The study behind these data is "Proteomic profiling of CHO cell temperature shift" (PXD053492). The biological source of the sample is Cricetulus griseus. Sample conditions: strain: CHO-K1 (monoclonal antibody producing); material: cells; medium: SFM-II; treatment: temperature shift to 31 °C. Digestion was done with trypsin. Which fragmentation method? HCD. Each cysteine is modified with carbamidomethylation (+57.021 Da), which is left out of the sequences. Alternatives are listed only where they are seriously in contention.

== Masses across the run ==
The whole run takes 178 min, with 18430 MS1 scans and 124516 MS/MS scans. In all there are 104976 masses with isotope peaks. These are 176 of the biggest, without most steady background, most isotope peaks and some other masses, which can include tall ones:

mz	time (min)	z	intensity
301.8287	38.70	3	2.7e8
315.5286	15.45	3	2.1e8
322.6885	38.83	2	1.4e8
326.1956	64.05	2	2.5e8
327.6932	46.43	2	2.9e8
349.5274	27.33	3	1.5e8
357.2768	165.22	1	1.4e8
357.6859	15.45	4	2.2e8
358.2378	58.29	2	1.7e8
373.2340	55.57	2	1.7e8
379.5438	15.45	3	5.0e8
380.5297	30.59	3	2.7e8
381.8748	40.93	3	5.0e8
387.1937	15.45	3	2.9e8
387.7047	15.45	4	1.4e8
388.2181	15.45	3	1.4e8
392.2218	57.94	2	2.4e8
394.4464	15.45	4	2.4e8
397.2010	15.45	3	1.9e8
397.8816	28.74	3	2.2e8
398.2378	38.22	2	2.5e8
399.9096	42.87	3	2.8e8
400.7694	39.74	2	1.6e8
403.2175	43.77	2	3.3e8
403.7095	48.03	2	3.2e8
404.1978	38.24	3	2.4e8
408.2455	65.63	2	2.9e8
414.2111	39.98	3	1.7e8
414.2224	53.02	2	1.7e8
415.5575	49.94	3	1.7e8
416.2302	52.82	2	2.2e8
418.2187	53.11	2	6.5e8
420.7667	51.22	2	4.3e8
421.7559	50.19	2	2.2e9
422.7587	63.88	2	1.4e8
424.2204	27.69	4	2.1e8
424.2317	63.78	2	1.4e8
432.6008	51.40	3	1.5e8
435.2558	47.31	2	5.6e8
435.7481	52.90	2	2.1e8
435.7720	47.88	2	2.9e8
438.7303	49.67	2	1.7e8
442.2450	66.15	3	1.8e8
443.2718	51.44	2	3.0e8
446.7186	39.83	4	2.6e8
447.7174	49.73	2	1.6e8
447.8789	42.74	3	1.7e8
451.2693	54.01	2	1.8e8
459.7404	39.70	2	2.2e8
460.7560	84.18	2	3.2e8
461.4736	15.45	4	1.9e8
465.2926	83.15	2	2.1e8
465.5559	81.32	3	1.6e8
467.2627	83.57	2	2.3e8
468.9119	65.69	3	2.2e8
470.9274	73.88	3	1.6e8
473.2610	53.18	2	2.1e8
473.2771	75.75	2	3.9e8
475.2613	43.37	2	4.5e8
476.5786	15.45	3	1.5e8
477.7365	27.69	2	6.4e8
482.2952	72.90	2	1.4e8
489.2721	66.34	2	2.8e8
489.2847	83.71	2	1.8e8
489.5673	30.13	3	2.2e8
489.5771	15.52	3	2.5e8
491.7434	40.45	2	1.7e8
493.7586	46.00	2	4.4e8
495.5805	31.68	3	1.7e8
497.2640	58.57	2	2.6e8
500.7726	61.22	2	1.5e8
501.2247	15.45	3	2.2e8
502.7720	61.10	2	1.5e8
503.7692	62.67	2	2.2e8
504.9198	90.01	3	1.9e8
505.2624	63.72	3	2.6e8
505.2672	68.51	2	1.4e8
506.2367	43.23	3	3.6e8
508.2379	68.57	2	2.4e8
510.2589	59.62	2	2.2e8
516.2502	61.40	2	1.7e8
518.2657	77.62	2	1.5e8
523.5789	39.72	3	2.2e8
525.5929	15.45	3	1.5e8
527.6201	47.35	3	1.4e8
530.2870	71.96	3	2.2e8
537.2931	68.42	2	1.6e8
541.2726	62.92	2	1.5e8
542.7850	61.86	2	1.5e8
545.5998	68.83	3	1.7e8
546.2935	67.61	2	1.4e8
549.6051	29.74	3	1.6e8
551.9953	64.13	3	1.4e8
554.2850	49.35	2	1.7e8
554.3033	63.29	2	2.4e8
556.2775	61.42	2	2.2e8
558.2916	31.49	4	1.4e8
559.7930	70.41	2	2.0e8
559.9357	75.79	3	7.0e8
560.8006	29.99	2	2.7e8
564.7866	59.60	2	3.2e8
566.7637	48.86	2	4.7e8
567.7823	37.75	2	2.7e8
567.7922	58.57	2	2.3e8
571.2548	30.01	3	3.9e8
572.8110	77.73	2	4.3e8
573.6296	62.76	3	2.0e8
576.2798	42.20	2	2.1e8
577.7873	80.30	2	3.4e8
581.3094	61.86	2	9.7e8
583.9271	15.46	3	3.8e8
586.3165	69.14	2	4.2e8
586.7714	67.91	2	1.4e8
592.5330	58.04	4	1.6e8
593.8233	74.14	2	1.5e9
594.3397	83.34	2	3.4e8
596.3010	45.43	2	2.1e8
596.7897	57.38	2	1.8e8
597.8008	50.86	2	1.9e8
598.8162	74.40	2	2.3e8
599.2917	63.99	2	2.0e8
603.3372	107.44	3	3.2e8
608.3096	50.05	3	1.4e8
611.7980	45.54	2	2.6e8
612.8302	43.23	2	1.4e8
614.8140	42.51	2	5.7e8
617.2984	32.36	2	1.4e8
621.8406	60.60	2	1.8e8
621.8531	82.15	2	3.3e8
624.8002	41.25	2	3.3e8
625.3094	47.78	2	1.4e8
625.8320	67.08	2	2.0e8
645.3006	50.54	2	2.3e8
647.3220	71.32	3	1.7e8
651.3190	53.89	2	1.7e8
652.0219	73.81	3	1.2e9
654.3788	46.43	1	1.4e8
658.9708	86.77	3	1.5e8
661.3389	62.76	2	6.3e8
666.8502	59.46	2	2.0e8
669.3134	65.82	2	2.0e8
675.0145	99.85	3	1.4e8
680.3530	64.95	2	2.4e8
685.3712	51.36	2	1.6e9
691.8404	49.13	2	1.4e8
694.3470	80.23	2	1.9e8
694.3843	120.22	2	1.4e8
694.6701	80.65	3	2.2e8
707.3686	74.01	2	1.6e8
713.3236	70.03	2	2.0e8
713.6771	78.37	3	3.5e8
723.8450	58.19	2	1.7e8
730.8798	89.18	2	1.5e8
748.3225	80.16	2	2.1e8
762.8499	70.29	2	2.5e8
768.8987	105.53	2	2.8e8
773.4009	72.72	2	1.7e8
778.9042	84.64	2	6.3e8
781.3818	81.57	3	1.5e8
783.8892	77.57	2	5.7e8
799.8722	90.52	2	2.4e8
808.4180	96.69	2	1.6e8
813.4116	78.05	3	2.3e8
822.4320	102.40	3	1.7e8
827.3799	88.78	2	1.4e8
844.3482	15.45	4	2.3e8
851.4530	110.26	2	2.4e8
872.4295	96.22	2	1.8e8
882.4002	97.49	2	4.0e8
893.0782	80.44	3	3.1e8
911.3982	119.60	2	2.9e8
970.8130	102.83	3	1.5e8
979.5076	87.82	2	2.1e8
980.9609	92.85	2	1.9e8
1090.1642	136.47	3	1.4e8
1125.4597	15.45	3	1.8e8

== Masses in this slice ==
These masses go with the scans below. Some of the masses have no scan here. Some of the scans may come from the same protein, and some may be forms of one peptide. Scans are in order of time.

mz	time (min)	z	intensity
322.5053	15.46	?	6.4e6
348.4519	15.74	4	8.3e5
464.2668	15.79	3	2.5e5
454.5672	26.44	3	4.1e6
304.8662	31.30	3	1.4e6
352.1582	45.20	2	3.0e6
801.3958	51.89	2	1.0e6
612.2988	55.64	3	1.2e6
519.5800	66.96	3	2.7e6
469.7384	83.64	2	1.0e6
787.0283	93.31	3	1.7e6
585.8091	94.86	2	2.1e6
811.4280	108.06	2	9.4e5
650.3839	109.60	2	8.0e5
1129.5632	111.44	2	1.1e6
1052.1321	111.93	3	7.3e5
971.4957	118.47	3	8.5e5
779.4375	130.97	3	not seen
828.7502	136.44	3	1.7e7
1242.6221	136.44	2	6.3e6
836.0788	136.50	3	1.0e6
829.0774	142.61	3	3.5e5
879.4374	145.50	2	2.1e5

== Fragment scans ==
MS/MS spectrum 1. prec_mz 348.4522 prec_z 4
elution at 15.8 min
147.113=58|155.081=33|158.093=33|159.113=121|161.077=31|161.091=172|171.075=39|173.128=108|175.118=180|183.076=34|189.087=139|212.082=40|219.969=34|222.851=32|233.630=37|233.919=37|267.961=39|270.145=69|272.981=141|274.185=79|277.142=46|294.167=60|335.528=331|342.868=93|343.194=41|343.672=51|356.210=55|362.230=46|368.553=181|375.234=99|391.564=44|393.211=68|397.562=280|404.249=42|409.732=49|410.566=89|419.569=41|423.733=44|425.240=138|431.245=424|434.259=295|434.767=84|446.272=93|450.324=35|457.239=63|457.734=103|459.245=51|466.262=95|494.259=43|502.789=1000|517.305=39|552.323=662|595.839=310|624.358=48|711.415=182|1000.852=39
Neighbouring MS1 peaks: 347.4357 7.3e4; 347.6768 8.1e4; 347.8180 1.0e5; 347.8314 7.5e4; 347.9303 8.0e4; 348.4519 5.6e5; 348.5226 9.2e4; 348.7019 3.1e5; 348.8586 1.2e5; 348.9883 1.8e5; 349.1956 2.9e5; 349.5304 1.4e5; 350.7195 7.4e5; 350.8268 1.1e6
Identified fragments: y1 +R (175.118), y2 +V (274.185), y3 +T (375.234), y4 +A (446.272), y5 +A (517.305), y7 +PP (711.415), y7^2 (356.210), y8^2 +R (434.259), y9^2 +H (502.789), y9^3 (335.528), y10^2 +V (552.323), y10^3 (368.553), y11^2 +S (595.839), y11^3 (397.562), y12^3 +T (431.245), y1-NH3 (158.093), b3-H2O (270.145), a2 (173.128), internal TS-CO (161.091), internal TS-H2O (171.075), internal TS (189.087), internal HR (294.167), internal AATV (343.194)
Suggested sequence: VTSVHRPPAATVR, probability 99%

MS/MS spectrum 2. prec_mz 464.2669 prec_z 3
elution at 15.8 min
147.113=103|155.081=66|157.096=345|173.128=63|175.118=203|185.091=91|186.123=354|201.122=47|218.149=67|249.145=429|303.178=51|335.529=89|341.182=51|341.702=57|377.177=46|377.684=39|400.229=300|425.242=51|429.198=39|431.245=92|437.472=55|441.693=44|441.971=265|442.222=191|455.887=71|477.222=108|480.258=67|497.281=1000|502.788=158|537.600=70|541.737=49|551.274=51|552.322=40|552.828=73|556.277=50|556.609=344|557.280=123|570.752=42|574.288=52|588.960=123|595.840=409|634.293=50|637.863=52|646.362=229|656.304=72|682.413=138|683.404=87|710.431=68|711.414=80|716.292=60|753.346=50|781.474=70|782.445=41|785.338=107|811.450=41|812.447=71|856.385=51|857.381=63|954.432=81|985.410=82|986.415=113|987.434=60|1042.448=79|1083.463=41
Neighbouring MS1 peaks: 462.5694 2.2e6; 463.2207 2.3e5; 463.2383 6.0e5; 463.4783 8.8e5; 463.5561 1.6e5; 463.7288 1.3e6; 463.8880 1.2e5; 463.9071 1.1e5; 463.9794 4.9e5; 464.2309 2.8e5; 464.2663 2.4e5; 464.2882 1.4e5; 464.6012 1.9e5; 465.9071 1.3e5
Same neutral mass as scan 1, in a different charge state and at about the same time. The peaks in common include that scan's y1, y7, y9^2, y10^2, y11^2 and y12^3.
Identified fragments: y1 +R (175.118), y7 (711.414), y9^2 +HR (502.788), y10^2 +V (552.322), y11^2 +S (595.840), y12^2 +T (646.362), y12^3 (431.245), b2 +VT (201.122), a2 (173.128)
Suggested sequence: VTSVHRPPAATVR, probability 99%

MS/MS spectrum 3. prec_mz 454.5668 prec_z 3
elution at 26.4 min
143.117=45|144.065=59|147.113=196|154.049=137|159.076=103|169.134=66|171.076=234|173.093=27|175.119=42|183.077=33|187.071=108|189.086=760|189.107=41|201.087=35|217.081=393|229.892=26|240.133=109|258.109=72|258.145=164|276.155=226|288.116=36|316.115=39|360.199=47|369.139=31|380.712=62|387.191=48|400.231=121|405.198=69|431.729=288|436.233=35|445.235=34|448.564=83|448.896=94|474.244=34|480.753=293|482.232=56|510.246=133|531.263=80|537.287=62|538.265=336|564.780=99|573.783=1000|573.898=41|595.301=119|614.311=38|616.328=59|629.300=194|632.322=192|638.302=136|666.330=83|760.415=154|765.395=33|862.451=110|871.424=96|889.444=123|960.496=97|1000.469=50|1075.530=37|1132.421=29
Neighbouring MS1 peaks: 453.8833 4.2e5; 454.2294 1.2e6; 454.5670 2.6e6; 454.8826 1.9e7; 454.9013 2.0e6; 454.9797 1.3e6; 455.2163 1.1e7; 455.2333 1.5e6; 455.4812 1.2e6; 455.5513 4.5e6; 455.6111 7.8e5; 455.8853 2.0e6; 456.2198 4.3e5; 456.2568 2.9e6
Identified fragments: y1 +R (175.119), y3 +PQ (400.231), y4 +H (537.287), y5 +E (666.330), y6 +V (765.395), y7 +P (862.451), y7^2 (431.729), b5-H2O (482.232), p-H2O^3 (448.564), p-NH3^3 (448.896)
Suggested sequence: QNASVPVEHPQR, probability 90%
Probably co-isolated: SEADAEKNLEEK, 3+, precursor 454.88. Ions: y1 (147.113), b2 (217.081), y2 (276.155), b3 (288.116), y3 (405.198), y5 (632.322), y6 (760.415), y8 (960.496), y9 (1075.530)

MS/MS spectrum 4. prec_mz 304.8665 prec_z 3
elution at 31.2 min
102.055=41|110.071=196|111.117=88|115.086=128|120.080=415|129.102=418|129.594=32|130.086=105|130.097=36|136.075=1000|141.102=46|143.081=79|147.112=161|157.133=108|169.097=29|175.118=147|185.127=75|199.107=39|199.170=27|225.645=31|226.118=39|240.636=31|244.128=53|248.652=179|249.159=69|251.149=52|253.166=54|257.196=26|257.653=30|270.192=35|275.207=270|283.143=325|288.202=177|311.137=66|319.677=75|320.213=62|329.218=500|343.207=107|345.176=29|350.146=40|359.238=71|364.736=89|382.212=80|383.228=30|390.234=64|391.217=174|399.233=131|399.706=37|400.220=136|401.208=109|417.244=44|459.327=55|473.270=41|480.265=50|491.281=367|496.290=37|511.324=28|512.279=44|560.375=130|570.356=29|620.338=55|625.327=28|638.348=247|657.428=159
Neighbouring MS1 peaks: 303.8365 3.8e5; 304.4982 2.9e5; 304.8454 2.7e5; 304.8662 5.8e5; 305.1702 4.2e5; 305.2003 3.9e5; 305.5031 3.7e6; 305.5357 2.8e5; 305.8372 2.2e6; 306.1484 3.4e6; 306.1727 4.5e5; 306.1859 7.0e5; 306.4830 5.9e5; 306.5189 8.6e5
Identified fragments: y1 +K (147.112), y2 +K (275.207), y4 +AL (459.327), y5 +T (560.375), y6 +P (657.428), y6^2 (329.218), y7^2 +A (364.736), b2 +LA (185.127), y1-H2O (129.102), y1-NH3 (130.086), y2-H2O (257.196), y2-NH3^2 (129.594), y6-H2O^2 (320.213), a2 (157.133), internal PTAL (383.228), internal PTALK (511.324)
Suggested sequence: LAAPTALKK, probability 99%
Probably co-isolated: IREPELR, 3+, precursor 304.85. Ions: y1 (175.118), b2 (270.192), y2 (288.202), b3 (399.233), y3 (417.244), b4 (496.290), b5 (625.327)

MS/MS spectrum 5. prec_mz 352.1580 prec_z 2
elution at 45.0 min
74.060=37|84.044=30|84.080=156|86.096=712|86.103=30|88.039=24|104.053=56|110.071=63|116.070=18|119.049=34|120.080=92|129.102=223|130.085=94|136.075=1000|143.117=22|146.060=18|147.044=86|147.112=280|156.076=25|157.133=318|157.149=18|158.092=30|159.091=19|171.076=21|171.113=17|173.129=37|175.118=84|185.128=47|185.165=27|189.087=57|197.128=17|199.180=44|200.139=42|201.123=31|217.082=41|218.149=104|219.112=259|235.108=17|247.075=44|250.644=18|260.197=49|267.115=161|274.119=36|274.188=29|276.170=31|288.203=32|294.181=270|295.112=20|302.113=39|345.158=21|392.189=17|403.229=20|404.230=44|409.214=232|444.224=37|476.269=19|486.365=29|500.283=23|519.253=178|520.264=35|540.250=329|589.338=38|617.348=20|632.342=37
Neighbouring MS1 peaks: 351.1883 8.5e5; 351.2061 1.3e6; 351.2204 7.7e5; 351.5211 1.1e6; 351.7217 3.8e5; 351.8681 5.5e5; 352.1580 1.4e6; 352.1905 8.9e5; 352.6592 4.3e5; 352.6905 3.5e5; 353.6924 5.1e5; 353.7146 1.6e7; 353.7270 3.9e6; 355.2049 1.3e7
Identified fragments: no ion series assigned
Suggested sequence: no reliable match

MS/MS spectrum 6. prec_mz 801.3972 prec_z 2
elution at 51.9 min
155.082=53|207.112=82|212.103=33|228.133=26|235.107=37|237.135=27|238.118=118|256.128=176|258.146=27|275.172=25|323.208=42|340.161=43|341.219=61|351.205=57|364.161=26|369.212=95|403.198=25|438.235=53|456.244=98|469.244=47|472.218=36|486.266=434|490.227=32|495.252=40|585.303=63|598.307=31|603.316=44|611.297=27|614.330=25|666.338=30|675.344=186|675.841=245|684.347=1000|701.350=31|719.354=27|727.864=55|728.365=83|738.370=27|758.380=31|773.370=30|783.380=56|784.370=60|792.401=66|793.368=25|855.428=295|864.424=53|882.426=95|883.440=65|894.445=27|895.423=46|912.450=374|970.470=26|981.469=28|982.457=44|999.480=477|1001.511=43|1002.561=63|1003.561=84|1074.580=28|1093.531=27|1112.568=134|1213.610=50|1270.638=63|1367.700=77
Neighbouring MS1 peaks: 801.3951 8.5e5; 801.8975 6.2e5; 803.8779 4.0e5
Identified fragments: y2 +QK (275.172), y4 +PN (486.266), y5 +Q (614.330), y6 +S (701.350), y7 +G (758.380), y8 +P (855.428), y9 +G (912.450), y10 +S (999.480), y11 +L (1112.568), y12 +T (1213.610), y13 +G (1270.638), y14 +P (1367.700), y14^2 (684.347), y15^2 +S (727.864), b2 +FS (235.107), b5 +PGT (490.227), b6 +L (603.316), y2-NH3 (258.146), y4-NH3 (469.244), y9-H2O (894.445), y9-NH3 (895.423), y10-H2O (981.469), y10-NH3 (982.457), y12-H2O^2 (598.307), y14-H2O^2 (675.344), y14-NH3^2 (675.841), y15-NH3^2 (719.354), b5-H2O (472.218), b6-H2O (585.303), b10-H2O (883.440), b11-H2O (970.470), a2 (207.112), p-H2O^2 (792.401), internal PG (155.082), internal PN (212.103), internal PGT-H2O (238.118), internal PGT (256.128), internal QPN (340.161), internal PGTL (369.212), internal PGTLS (456.244), y15^2 M+1 (728.365)
Suggested sequence: FSPGTLSGPGSQPNQK, probability 99%

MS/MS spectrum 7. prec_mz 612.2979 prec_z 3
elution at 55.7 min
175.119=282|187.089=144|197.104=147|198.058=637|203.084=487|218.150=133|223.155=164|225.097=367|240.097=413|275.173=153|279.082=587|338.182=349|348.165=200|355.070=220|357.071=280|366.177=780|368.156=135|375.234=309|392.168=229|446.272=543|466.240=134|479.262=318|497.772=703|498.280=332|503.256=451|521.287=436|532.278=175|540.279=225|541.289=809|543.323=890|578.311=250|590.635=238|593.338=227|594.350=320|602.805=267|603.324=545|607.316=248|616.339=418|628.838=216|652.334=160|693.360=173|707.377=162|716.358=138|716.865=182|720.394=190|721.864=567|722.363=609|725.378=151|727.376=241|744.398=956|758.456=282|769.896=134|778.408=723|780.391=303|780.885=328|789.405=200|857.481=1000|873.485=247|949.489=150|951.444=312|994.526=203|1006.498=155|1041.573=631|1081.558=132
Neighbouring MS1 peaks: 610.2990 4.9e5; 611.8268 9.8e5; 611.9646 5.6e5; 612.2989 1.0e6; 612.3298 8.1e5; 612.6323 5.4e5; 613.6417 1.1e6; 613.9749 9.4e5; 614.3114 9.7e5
Identified fragments: y1 +R (175.119), y3 +LS (375.234), y4 +A (446.272), y5 +F (593.338), y6 +N (707.377), y8 +DE (951.444), y9^2 +K (540.279), y12^2 +QEL (725.378), y13^2 +Q (789.405), y11-H2O^2 (652.334), y12-H2O^2 (716.358), y12-NH3^2 (716.865), y13-H2O^2 (780.391), y13-NH3^2 (780.885), b2-H2O (240.097), b3-H2O (368.156)
Suggested sequence: EQQQELKDENFALSR, probability 99%
Probably co-isolated: M[Oxidation]MLGETNPADSKPGTIR, 3+, precursor 611.96. Ions: b2 (279.082), b3 (392.168), y5 (543.323), y7 (758.456), y10 (1041.573)

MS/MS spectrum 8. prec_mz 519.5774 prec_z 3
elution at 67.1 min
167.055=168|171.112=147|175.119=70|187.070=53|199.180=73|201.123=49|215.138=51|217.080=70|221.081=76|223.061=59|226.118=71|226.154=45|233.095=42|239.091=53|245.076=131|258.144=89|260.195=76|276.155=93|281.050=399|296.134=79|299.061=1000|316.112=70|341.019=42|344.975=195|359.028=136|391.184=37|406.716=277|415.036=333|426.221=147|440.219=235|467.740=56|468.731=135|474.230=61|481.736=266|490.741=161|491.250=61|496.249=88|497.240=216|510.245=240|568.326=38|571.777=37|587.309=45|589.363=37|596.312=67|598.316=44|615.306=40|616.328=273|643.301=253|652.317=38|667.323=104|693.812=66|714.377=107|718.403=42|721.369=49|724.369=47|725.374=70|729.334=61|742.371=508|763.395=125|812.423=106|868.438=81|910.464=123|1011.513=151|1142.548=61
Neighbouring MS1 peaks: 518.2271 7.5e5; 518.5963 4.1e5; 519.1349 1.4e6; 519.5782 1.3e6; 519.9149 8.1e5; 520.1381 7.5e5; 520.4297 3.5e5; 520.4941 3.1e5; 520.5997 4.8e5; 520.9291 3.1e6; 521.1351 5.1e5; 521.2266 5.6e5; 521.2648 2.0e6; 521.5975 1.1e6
Identified fragments: y2 +EK (276.155), y3 +D (391.184), y5 +PK (616.328), y6 +F (763.395), y7 +F (910.464), y8 +T (1011.513), y9 +M (1142.548), y9^2 (571.777), y11^2 +DE (693.812), y12^2 +A (729.334), b2 +VA (171.112), y5-H2O (598.316), a3 (258.144)
Suggested sequence: VADEMTFFPKDEK, probability 99%

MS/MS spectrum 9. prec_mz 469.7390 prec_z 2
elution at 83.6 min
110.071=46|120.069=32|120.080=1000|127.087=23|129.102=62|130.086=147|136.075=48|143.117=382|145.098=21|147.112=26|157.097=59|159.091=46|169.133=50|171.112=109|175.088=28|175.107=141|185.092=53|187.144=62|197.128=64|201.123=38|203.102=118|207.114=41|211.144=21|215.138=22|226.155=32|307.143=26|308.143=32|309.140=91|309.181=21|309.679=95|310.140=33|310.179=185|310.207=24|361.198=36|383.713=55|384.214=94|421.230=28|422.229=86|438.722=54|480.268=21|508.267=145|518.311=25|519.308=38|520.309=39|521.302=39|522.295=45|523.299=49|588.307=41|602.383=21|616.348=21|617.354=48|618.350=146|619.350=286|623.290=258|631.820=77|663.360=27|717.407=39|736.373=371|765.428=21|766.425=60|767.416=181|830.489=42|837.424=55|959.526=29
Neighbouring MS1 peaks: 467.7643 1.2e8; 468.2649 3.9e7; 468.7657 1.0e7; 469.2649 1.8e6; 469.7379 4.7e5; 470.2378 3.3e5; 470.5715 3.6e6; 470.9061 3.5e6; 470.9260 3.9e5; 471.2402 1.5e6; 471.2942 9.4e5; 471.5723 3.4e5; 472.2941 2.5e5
Identified fragments: y2 +WR (361.198), y3 +F (508.267), y4 +D (623.290), y5 +L (736.373), y6 +T (837.424), b2 +TT (203.102), b2-H2O (185.092), a2 (175.107), immonium F (120.080), immonium W (159.091)
Suggested sequence: TTLDFWR, probability 99%

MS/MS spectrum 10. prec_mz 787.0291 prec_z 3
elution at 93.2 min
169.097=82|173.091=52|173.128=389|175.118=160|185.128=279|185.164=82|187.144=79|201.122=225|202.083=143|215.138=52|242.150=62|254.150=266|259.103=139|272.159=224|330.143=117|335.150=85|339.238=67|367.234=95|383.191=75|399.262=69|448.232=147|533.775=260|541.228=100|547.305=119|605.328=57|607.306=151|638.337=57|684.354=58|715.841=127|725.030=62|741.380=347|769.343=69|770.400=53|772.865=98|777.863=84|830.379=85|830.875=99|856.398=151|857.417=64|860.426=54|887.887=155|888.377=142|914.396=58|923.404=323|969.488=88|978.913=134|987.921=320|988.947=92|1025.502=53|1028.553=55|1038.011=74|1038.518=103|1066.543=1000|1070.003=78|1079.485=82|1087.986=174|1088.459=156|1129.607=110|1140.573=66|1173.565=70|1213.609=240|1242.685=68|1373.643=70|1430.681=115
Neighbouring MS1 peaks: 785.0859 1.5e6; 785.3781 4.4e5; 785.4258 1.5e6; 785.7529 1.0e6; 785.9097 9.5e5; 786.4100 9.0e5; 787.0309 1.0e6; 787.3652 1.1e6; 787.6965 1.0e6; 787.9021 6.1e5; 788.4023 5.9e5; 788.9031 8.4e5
Identified fragments: y1 +R (175.118), y2 +C (335.150), y3 +L (448.232), y4 +V (547.305), y5 +H (684.354), y6 +G (741.380), y7 +D (856.398), y8 +L (969.488), y9 +P (1066.543), y9^2 (533.775), y10 +F (1213.609), y10^2 (607.306), y11 +C (1373.643), y12 +G (1430.681), y12^2 (715.841), y13^2 +N (772.865), y14^2 +D (830.379), y15^2 +D (887.887), y16^2 +A (923.404), y17^2 +E (987.921), y19^2 +SI (1087.986), b2 +AL (185.128), b3 +S (272.159), y16-H2O^2 (914.396), y17-H2O^2 (978.913), y19-NH3^2 (1079.485), b3-H2O (254.150), b4-H2O (367.234), internal LS-CO (173.128), internal LS (201.122), internal PLDG (383.191), y14^2 M+1 (830.875)
Suggested sequence: ALSIEADDNGCFPLDGHVLCR, probability 99%

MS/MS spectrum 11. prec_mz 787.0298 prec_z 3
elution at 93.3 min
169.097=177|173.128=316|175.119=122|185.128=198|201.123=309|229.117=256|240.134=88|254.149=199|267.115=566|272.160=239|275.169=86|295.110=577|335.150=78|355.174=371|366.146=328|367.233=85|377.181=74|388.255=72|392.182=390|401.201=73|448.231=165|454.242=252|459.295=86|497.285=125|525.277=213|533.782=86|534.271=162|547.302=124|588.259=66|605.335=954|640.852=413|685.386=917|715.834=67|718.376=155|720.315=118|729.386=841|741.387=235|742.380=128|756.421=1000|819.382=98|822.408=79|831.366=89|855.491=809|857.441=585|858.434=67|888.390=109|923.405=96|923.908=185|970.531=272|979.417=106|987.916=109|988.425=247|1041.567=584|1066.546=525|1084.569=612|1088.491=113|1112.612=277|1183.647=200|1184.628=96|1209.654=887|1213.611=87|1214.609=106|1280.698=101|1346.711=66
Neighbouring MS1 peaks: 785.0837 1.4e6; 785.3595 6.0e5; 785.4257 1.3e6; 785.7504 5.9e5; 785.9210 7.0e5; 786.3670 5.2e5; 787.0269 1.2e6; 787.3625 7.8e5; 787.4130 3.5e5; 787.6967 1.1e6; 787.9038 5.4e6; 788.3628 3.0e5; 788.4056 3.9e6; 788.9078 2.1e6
The same precursor as scan 10 and at about the same time. The peaks in common include that scan's y4, y6, y9, y9^2, y10, y12^2, y16^2 and y17^2.
Identified fragments: y1 +R (175.119), y2 +C (335.150), y3 +L (448.231), y4 +V (547.302), y6 +GH (741.387), y9 +PLD (1066.546), y9^2 (533.782), y10 +F (1213.611), y12^2 +GC (715.834), y16^2 (923.405), y17^2 +E (987.916), b2 +AL (185.128), b3 +S (272.160), y17-NH3^2 (979.417), b3-H2O (254.149), b4-H2O (367.233), y16^2 M+1 (923.908), y17^2 M+1 (988.425), y10 M+1 (1214.609)
Suggested sequence: ALSIEADDNGCFPLDGHVLCR, probability 90%
Probably co-isolated: MYAPAWVAPEALQK, 2+, precursor 787.90. Ions: y2 (275.169), b2 (295.110), b3 (366.146), y3 (388.255), y4 (459.295), y6 (685.386), b6 (720.315), y7 (756.421), b7 (819.382), y8 (855.491), y9 (1041.567), y10 (1112.612), y11 (1209.654), y12 (1280.698)

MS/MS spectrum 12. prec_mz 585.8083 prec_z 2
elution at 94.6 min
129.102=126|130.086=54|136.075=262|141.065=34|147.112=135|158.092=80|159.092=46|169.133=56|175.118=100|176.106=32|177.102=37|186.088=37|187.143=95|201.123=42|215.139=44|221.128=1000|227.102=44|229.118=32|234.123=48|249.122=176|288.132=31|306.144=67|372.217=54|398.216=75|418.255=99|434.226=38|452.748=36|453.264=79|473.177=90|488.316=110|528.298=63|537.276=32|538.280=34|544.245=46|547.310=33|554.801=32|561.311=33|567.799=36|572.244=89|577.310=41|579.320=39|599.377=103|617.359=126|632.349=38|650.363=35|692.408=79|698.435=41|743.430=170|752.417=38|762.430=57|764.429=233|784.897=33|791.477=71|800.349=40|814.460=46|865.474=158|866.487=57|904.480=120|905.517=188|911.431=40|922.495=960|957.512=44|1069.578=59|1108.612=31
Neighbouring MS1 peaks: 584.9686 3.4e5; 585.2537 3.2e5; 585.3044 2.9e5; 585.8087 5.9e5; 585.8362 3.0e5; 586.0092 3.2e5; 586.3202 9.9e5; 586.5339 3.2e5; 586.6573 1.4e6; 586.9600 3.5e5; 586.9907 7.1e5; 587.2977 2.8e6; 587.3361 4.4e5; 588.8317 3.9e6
Identified fragments: y1 +K (147.112), y4 +LDL (488.316), y5 +E (617.359), y8 +PHA (922.495), b2 +FT (249.122), b8 (911.431), y1-H2O (129.102), y1-NH3 (130.086), y8-H2O (904.480), y8-H2O^2 (452.748), a2 (221.128), internal LD-CO (201.123), internal LD (229.118)
Suggested sequence: FTPHAELDLK, probability 70%
Probably co-isolated: IHFPLATYAPVISAEK, 3+, precursor 586.32. Ions: b3 (398.216), y4 (434.226), y5 (547.310), y7 (743.430)

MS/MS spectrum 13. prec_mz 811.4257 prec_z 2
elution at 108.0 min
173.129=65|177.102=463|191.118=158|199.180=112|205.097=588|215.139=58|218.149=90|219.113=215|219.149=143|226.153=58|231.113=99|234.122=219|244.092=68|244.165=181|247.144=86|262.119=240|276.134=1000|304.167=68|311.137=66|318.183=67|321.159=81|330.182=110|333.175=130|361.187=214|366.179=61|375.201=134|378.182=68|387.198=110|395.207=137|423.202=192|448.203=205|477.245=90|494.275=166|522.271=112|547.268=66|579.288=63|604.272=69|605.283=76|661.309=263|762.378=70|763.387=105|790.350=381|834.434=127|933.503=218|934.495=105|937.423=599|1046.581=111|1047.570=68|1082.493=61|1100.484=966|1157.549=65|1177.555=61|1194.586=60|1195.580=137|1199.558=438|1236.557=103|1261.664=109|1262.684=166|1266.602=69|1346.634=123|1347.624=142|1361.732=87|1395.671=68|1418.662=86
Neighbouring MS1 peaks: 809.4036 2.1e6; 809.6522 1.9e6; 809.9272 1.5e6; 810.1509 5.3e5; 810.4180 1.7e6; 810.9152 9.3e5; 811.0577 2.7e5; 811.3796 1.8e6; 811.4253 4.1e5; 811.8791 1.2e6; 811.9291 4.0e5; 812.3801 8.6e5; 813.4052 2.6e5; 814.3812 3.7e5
Identified fragments: y2 +PK (244.165), y6 (763.387), y7 +A (834.434), y8 +V (933.503), y9 +I (1046.581), y11 +SQ (1261.664), b2 +NF (262.119), b3 +V (361.187), y2-H2O (226.153), a2 (234.122)
Suggested sequence: NFVSQIVAENLYPK, probability 90%
Probably co-isolated: GFAFVYFENVDDAK, 2+, precursor 811.38. Ions: b2 (205.097), y2 (218.149), b3 (276.134), y3 (333.175), b4 (423.202), y4 (448.203), b5 (522.271), y5 (547.268), y6 (661.309), y7 (790.350), y8 (937.423), y9 (1100.484), y10 (1199.558)

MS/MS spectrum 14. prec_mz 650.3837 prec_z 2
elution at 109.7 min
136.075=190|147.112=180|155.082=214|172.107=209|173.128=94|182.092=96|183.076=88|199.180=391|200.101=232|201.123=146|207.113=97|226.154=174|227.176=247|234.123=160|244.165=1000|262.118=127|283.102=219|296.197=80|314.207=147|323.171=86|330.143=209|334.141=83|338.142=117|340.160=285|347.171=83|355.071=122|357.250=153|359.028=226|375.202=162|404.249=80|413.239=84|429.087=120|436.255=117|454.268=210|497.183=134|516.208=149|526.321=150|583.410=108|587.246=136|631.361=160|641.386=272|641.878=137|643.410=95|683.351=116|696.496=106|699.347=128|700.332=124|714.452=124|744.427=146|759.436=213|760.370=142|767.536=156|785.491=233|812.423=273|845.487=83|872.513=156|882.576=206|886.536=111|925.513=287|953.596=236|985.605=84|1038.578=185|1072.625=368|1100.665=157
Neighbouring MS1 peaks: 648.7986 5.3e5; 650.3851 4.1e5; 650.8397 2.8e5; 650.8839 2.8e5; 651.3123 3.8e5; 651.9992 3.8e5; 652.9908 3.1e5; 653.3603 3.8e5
Identified fragments: y1 +K (147.112), y2 +P (244.165), y3 +I (357.250), y5 +LI (583.410), y6 +L (696.496), y7 +A (767.536), y8 +D (882.576), y9 +A (953.596), y10 +F (1100.665), b2 +QA (200.101), b3 +F (347.171), y2-H2O (226.154), b2-H2O (182.092), b2-NH3 (183.076), b3-NH3 (330.143), b5-NH3 (516.208), b6-NH3 (587.246), b7-H2O (699.347), b7-NH3 (700.332), b8-H2O (812.423), b9-H2O (925.513), b10-H2O (1038.578), a2 (172.107), p-H2O^2 (641.386), p-NH3^2 (641.878), internal LL-CO (199.180), internal LL (227.176), internal FAD (334.141), internal DALL (413.239)
Suggested sequence: QAFADALLIIPK, probability 99%

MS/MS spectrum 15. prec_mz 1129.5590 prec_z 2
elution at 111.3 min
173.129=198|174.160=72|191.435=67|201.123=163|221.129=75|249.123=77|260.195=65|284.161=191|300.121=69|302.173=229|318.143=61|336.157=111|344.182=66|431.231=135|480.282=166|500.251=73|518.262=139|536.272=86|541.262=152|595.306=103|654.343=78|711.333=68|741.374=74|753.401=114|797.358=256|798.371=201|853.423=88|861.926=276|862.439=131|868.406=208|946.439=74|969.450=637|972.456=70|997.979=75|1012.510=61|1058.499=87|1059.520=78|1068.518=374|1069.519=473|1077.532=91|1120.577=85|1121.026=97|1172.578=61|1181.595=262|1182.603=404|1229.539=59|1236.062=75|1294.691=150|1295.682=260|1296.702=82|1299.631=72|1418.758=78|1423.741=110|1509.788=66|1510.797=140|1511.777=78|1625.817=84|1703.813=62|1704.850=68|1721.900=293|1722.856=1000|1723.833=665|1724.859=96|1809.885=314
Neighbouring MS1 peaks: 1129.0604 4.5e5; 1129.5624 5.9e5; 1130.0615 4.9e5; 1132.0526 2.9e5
Identified fragments: y2 +IK (260.195), y4 +GY (480.282), y5 +D (595.306), y7 +SD (797.358), y8 +A (868.406), y9 +T (969.450), y10 +V (1068.518), y11 +L (1181.595), y12 +L (1294.691), y13 +Q[Deamidated] (1423.741), y15 +DS (1625.817), y16 +P (1722.856), y16^2 (861.926), y17 +S (1809.885), b2 +SL (201.123), b3 +T (302.173), b5 +FS (536.272), y16-H2O (1704.850), y16-NH3^2 (853.423), y20-NH3^2 (1077.532), b3-H2O (284.161), b4-H2O (431.231), b5-H2O (518.262), b10-H2O (1059.520), b11-H2O (1172.578), a2 (173.129), p-NH3^2 (1121.026), internal TF-CO (221.129), internal TF (249.123), internal SPD (300.121), internal TFS-H2O (318.143), internal TFS (336.157), y10 M+1 (1069.519)
Suggested sequence: SLTFSPDSQ[Deamidated]LLVTASDDGYIK, probability 90%

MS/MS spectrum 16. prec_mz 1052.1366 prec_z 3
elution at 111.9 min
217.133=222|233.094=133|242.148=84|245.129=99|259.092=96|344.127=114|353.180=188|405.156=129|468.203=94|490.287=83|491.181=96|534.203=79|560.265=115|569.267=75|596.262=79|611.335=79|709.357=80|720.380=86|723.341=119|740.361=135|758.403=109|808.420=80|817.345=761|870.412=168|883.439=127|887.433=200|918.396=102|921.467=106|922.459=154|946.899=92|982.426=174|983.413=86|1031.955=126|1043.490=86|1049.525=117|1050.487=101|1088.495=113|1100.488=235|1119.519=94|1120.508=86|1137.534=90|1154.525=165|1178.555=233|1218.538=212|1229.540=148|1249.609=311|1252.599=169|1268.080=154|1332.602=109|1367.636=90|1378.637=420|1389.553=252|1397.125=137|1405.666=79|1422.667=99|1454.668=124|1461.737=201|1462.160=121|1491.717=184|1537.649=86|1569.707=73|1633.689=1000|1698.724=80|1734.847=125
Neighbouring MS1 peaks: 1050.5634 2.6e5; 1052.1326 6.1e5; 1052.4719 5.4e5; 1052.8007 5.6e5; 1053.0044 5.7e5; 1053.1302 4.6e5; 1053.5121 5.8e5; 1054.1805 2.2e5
Identified fragments: y4 (490.287), y6 +TE (720.380), y7 +Y (883.439), y8 +C (1043.490), y9 +G (1100.488), y10 +E (1229.540), y11 +C (1389.553), y13 +PF (1633.689), y13^2 (817.345), b7 (740.361), b8 +F (887.433), b9 +Y (1050.487), b10 +S (1137.534), b13 +LDG (1422.667), b3-NH3 (353.180), b7-NH3 (723.341), b8-NH3 (870.412), b10-H2O (1119.519), b10-NH3 (1120.508), internal PF-CO (217.133), internal QL (242.148), internal PF (245.129), internal PFC (405.156), internal PFCE (534.203)
Suggested sequence: QQLQGGQFYSLDGVPFCEGCYTETLEK, probability 99%
Probably co-isolated: ELQDQLEAEQYFSTLYK, 2+, precursor 1053.00. Ions: y5 (611.335), y6 (758.403), y7 (921.467), y8 (1049.525), y10 (1249.609)

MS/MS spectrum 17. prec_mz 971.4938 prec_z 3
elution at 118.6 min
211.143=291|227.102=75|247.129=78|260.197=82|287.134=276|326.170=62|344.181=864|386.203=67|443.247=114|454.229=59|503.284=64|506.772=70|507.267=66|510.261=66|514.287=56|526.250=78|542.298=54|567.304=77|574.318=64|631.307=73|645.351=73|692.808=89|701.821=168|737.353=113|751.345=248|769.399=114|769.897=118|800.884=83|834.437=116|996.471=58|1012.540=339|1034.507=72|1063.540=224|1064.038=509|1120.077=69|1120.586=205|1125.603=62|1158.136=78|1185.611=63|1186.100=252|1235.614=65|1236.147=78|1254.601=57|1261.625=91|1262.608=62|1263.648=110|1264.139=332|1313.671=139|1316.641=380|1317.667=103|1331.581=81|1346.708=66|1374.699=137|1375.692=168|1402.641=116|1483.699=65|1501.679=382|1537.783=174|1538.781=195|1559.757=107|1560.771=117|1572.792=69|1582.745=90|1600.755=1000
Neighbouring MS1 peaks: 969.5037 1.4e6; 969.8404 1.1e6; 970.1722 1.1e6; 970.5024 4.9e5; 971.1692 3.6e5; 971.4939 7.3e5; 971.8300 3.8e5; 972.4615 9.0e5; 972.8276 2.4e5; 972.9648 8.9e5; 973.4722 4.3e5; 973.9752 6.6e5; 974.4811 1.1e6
Identified fragments: y11 (1261.625), y11^2 (631.307), y12 +I (1374.699), y13 +W (1560.771), y17^2 (1012.540), b12 (1537.783), b12^2 (769.399), b18^2 (1063.540), b12^2 M+1 (769.897), b18^2 M+1 (1064.038), y12 M+1 (1375.692), b12 M+1 (1538.781)
Suggested sequence: QRATFFHHRGLWIPGYSAFELYSK with an M+1 precursor, probability 55%

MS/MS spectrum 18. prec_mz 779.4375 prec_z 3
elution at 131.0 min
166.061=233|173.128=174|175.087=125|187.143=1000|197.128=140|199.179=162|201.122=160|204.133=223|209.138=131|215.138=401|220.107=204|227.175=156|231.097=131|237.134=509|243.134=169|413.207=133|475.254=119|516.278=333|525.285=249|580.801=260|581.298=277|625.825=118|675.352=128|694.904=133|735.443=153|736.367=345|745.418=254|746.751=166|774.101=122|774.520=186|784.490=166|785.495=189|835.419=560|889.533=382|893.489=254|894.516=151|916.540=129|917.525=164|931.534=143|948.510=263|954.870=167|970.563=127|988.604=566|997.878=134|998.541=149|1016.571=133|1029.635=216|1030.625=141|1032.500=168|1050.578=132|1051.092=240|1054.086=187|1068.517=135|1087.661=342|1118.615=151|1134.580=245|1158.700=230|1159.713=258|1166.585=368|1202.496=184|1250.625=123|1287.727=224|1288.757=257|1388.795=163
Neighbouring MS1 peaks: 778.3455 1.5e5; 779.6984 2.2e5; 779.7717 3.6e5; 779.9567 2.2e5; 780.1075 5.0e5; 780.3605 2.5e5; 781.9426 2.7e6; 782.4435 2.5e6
Identified fragments: y7 (774.520), y8 +D (889.533), y9 +V (988.604), y10 +V (1087.661), y11 +A (1158.700), y12 +E (1287.727), y13 +T (1388.795), y13^2 (694.904), y20^2 (1050.578), b2 +VH (237.134), b7 (736.367), b8 +V (835.419), b9 +L (948.510), b10^2 +T (525.285), b10-H2O^2 (516.278), b11-H2O^2 (580.801), a2 (209.138), b11-H2O^2 M+1 (581.298), y11 M+1 (1159.713)
Suggested sequence: VHAELADVLTEAVVDSVLSIKK, probability 90%

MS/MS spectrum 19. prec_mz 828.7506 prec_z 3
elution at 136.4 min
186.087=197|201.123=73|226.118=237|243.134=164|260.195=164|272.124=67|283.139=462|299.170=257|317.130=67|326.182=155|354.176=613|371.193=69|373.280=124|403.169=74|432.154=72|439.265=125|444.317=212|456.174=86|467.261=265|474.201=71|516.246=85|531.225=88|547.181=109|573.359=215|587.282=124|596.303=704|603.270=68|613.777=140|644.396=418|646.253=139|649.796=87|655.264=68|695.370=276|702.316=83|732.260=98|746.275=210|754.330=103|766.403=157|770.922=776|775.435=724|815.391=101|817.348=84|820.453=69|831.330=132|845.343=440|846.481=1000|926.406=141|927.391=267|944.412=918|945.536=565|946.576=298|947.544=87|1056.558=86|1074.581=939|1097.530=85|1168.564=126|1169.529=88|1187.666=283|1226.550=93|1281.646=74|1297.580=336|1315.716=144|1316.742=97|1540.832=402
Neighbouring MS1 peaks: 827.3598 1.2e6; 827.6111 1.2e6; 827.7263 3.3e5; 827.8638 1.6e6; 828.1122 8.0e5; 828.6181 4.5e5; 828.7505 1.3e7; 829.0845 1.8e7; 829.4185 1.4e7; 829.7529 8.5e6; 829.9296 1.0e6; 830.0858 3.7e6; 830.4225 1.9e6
Identified fragments: y2 +IK (260.195), y3 +L (373.280), y4 +A (444.317), y5 +E (573.359), y6 +A (644.396), y7 +M (775.435), y8 +A (846.481), y9 +V (945.536), y10 +E (1074.581), y11 +I (1187.666), y13 +GA (1315.716), y16 +PGA (1540.832), y16^2 (770.922), y17^2 +V (820.453), b2 +NA (186.087), b3 +I (299.170), b7 (746.275), b8 +V (845.343), b9 +V (944.412), b12 +PGA (1169.529), b13 +G (1226.550), b14 +A (1297.580), b9-H2O (926.406), b9-NH3 (927.391), a8 (817.348), internal PGA (226.118), internal IE (243.134), internal AEA (272.124), internal PGAG (283.139), internal PGAGA (354.176), internal GAIE (371.193), internal DGCV (432.154), internal PGAGAI (467.261)
Suggested sequence: NAIDDGCVVPGAGAIEVAMAEALIK, probability 99%

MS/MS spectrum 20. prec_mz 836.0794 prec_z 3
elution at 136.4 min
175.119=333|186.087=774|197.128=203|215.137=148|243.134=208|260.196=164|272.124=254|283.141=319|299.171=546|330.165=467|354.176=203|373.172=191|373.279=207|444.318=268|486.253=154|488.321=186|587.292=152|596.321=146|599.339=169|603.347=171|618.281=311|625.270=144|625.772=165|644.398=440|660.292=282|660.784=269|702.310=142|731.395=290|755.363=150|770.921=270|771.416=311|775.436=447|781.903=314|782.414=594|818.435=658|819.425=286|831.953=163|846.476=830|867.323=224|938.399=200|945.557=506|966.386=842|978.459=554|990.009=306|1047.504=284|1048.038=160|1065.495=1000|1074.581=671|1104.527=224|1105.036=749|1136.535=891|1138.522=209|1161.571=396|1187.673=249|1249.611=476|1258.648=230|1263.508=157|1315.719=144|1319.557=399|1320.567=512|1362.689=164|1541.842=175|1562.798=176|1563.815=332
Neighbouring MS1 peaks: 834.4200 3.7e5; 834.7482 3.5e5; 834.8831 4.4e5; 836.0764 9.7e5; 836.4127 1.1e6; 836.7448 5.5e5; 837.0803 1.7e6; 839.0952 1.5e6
Relative to scan 19, this peptide measures about 21.99 Da heavier. The peaks in common include scan 19's y6, y7, y8, y9, y10, y11, y13 and y16^2. Moved by the same mass: scan 19's b8 to 867.323, b9 to 966.386, b14 to 1319.557.
Identified fragments: y2 +IK (260.196), y3 +L (373.279), y4 +A (444.318), y6 +AE (644.398), y7 +M (775.436), y8 +A (846.476), y9 +V (945.557), y10 +E (1074.581), y11 +I (1187.673), y13 +GA (1315.719), y16^2 +PGA (770.921), y22^2 (1104.527), b2 +NA (186.087), b3 +I (299.171), b8 (867.323), b9 +V (966.386), b14 (1319.557), a9 (938.399), internal AEA (272.124), internal PGAG (283.141), internal PGAGA (354.176), y16^2 M+1 (771.416), b14 M+1 (1320.567)
Suggested sequence: NAIDDGCVVPGAGAIEVAMAEALIK with a sodium ion in place of a proton (+21.982 Da) (unlocalised), probability 90%

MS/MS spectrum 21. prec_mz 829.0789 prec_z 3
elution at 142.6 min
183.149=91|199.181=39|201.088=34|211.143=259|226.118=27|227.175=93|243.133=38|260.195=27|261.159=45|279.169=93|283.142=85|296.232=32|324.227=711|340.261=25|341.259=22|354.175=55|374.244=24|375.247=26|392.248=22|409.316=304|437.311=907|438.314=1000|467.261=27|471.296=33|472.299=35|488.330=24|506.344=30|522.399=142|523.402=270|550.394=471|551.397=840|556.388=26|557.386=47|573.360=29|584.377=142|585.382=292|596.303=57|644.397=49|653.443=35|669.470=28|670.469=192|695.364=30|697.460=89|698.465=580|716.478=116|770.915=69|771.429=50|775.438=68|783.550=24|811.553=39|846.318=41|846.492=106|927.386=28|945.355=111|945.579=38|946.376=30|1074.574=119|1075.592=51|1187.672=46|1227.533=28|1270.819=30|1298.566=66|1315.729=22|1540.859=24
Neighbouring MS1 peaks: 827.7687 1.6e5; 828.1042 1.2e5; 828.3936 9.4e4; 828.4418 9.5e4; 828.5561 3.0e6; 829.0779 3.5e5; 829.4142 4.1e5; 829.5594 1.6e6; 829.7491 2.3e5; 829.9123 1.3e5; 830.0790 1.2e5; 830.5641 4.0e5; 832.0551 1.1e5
Against scan 19, this peptide measures about 0.98 Da heavier. Shared peaks include scan 19's y5, y6, y7, y10, y11, y13, y16 and y16^2. Moved by the same mass: scan 19's b8 to 846.318, b13 to 1227.533, b14 to 1298.566.
Identified fragments: y2 +IK (260.195), y5 +EAL (573.360), y6 +A (644.397), y7 +M (775.438), y10 +EVA (1074.574), y11 +I (1187.672), y13 +GA (1315.729), y16 +PGA (1540.859), y16^2 (770.915), b8 (846.318), b13 (1227.533), b14 +A (1298.566), b9-H2O (927.386)
Suggested sequence: N[Deamidated]AIDDGCVVPGAGAIEVAMAEALIK, probability 65%

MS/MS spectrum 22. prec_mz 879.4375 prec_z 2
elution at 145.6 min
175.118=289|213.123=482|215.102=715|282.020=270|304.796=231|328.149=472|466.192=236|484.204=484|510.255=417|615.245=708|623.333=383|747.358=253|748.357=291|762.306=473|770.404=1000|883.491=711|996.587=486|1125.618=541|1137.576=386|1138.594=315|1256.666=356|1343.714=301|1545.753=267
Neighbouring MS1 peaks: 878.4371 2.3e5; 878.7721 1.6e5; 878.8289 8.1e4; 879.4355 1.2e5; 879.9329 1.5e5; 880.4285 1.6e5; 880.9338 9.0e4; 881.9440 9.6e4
Identified fragments: y4 (510.255), y5 +L (623.333), y6 +F (770.404), y7 +L (883.491), y8 +L (996.587), y9 +E (1125.618), y10 +M (1256.666), y11 +S (1343.714), y13 +DS (1545.753), b2 +[Acetyl]-AV (213.123), b3 +D (328.149), b7 (762.306), b5-H2O (484.204), b6-H2O (615.245), internal VD (215.102)
Suggested sequence: [Acetyl]-AVDSSMELLFLDTFK, probability 99%

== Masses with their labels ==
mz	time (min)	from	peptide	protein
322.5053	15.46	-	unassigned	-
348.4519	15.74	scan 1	VTSVHRPPAATVR	DNA polymerase delta subunit 3 (A0A061IHA4)
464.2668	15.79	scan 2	VTSVHRPPAATVR	DNA polymerase delta subunit 3 (A0A061IHA4)
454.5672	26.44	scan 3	QNASVPVEHPQR	Zyx
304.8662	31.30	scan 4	LAAPTALKK	DNA polymerase delta subunit 3 (A0A061IHA4)
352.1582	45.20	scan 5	unassigned	-
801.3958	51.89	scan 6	FSPGTLSGPGSQPNQK	Zyx
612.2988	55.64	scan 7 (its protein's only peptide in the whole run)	EQQQELKDENFALSR	Calcoco2 (rests on one peptide)
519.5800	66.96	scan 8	VADEMTFFPKDEK	Tor1b
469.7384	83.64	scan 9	TTLDFWR	Tor1b
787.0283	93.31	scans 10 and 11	ALSIEADDNGCFPLDGHVLCR	Zyx
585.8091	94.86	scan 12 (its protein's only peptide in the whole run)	FTPHAELDLK (uncertain)	Trmo, if the peptide is right (rests on one peptide)
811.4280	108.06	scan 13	NFVSQIVAENLYPK	Tor1b
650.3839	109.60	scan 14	QAFADALLIIPK	Cct6a
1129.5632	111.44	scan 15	SLTFSPDSQ[Deamidated]LLVTASDDGYIK	Superkiller complex protein 8 (A0A061I8X0)
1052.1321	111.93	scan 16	QQLQGGQFYSLDGVPFCEGCYTETLEK	Zyx
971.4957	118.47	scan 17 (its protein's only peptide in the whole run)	QRATFFHHRGLWIPGYSAFELYSK with an M+1 precursor (uncertain)	Otogl, if the peptide is right (rests on one peptide)
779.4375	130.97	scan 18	VHAELADVLTEAVVDSVLSIKK	Cct6a
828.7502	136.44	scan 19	NAIDDGCVVPGAGAIEVAMAEALIK	Cct6a
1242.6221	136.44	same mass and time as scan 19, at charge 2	NAIDDGCVVPGAGAIEVAMAEALIK	Cct6a
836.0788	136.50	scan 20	NAIDDGCVVPGAGAIEVAMAEALIK, carrying a sodium ion in place of a proton (+21.982 Da) at an undetermined site	Cct6a
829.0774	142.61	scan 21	N[Deamidated]AIDDGCVVPGAGAIEVAMAEALIK (uncertain)	Cct6a, if the peptide is right
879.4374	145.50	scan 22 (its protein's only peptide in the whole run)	[Acetyl]-AVDSSMELLFLDTFK	Virma (rests on one peptide)

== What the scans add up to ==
- Scans 1, 2 and 4: 2 peptides of DNA polymerase delta subunit 3 (H671_3g8896, A0A061IHA4). These scans cover residues 273-281 and 454-466 of its 499 residues.
- Scans 3, 6, 10, 11 and 16: 4 peptides of Zyxin (Zyx, A0A8C2L6K0). These scans cover residues 271-286, 369-380, 424-450 and 550-570 of its 579 residues.
- Scans 8, 9 and 13: 3 peptides of Torsin (Tor1b, A0A8C2N1C1). These scans cover residues 113-126, 221-227 and 304-316 of its 333 residues.
- Scans 14, 18, 19 and 20: 3 peptides of T-complex protein 1 subunit zeta (Cct6a, G3I2M1). These scans cover residues 160-181, 400-424 and 438-449 of its 531 residues. Scan 21 may belong here too.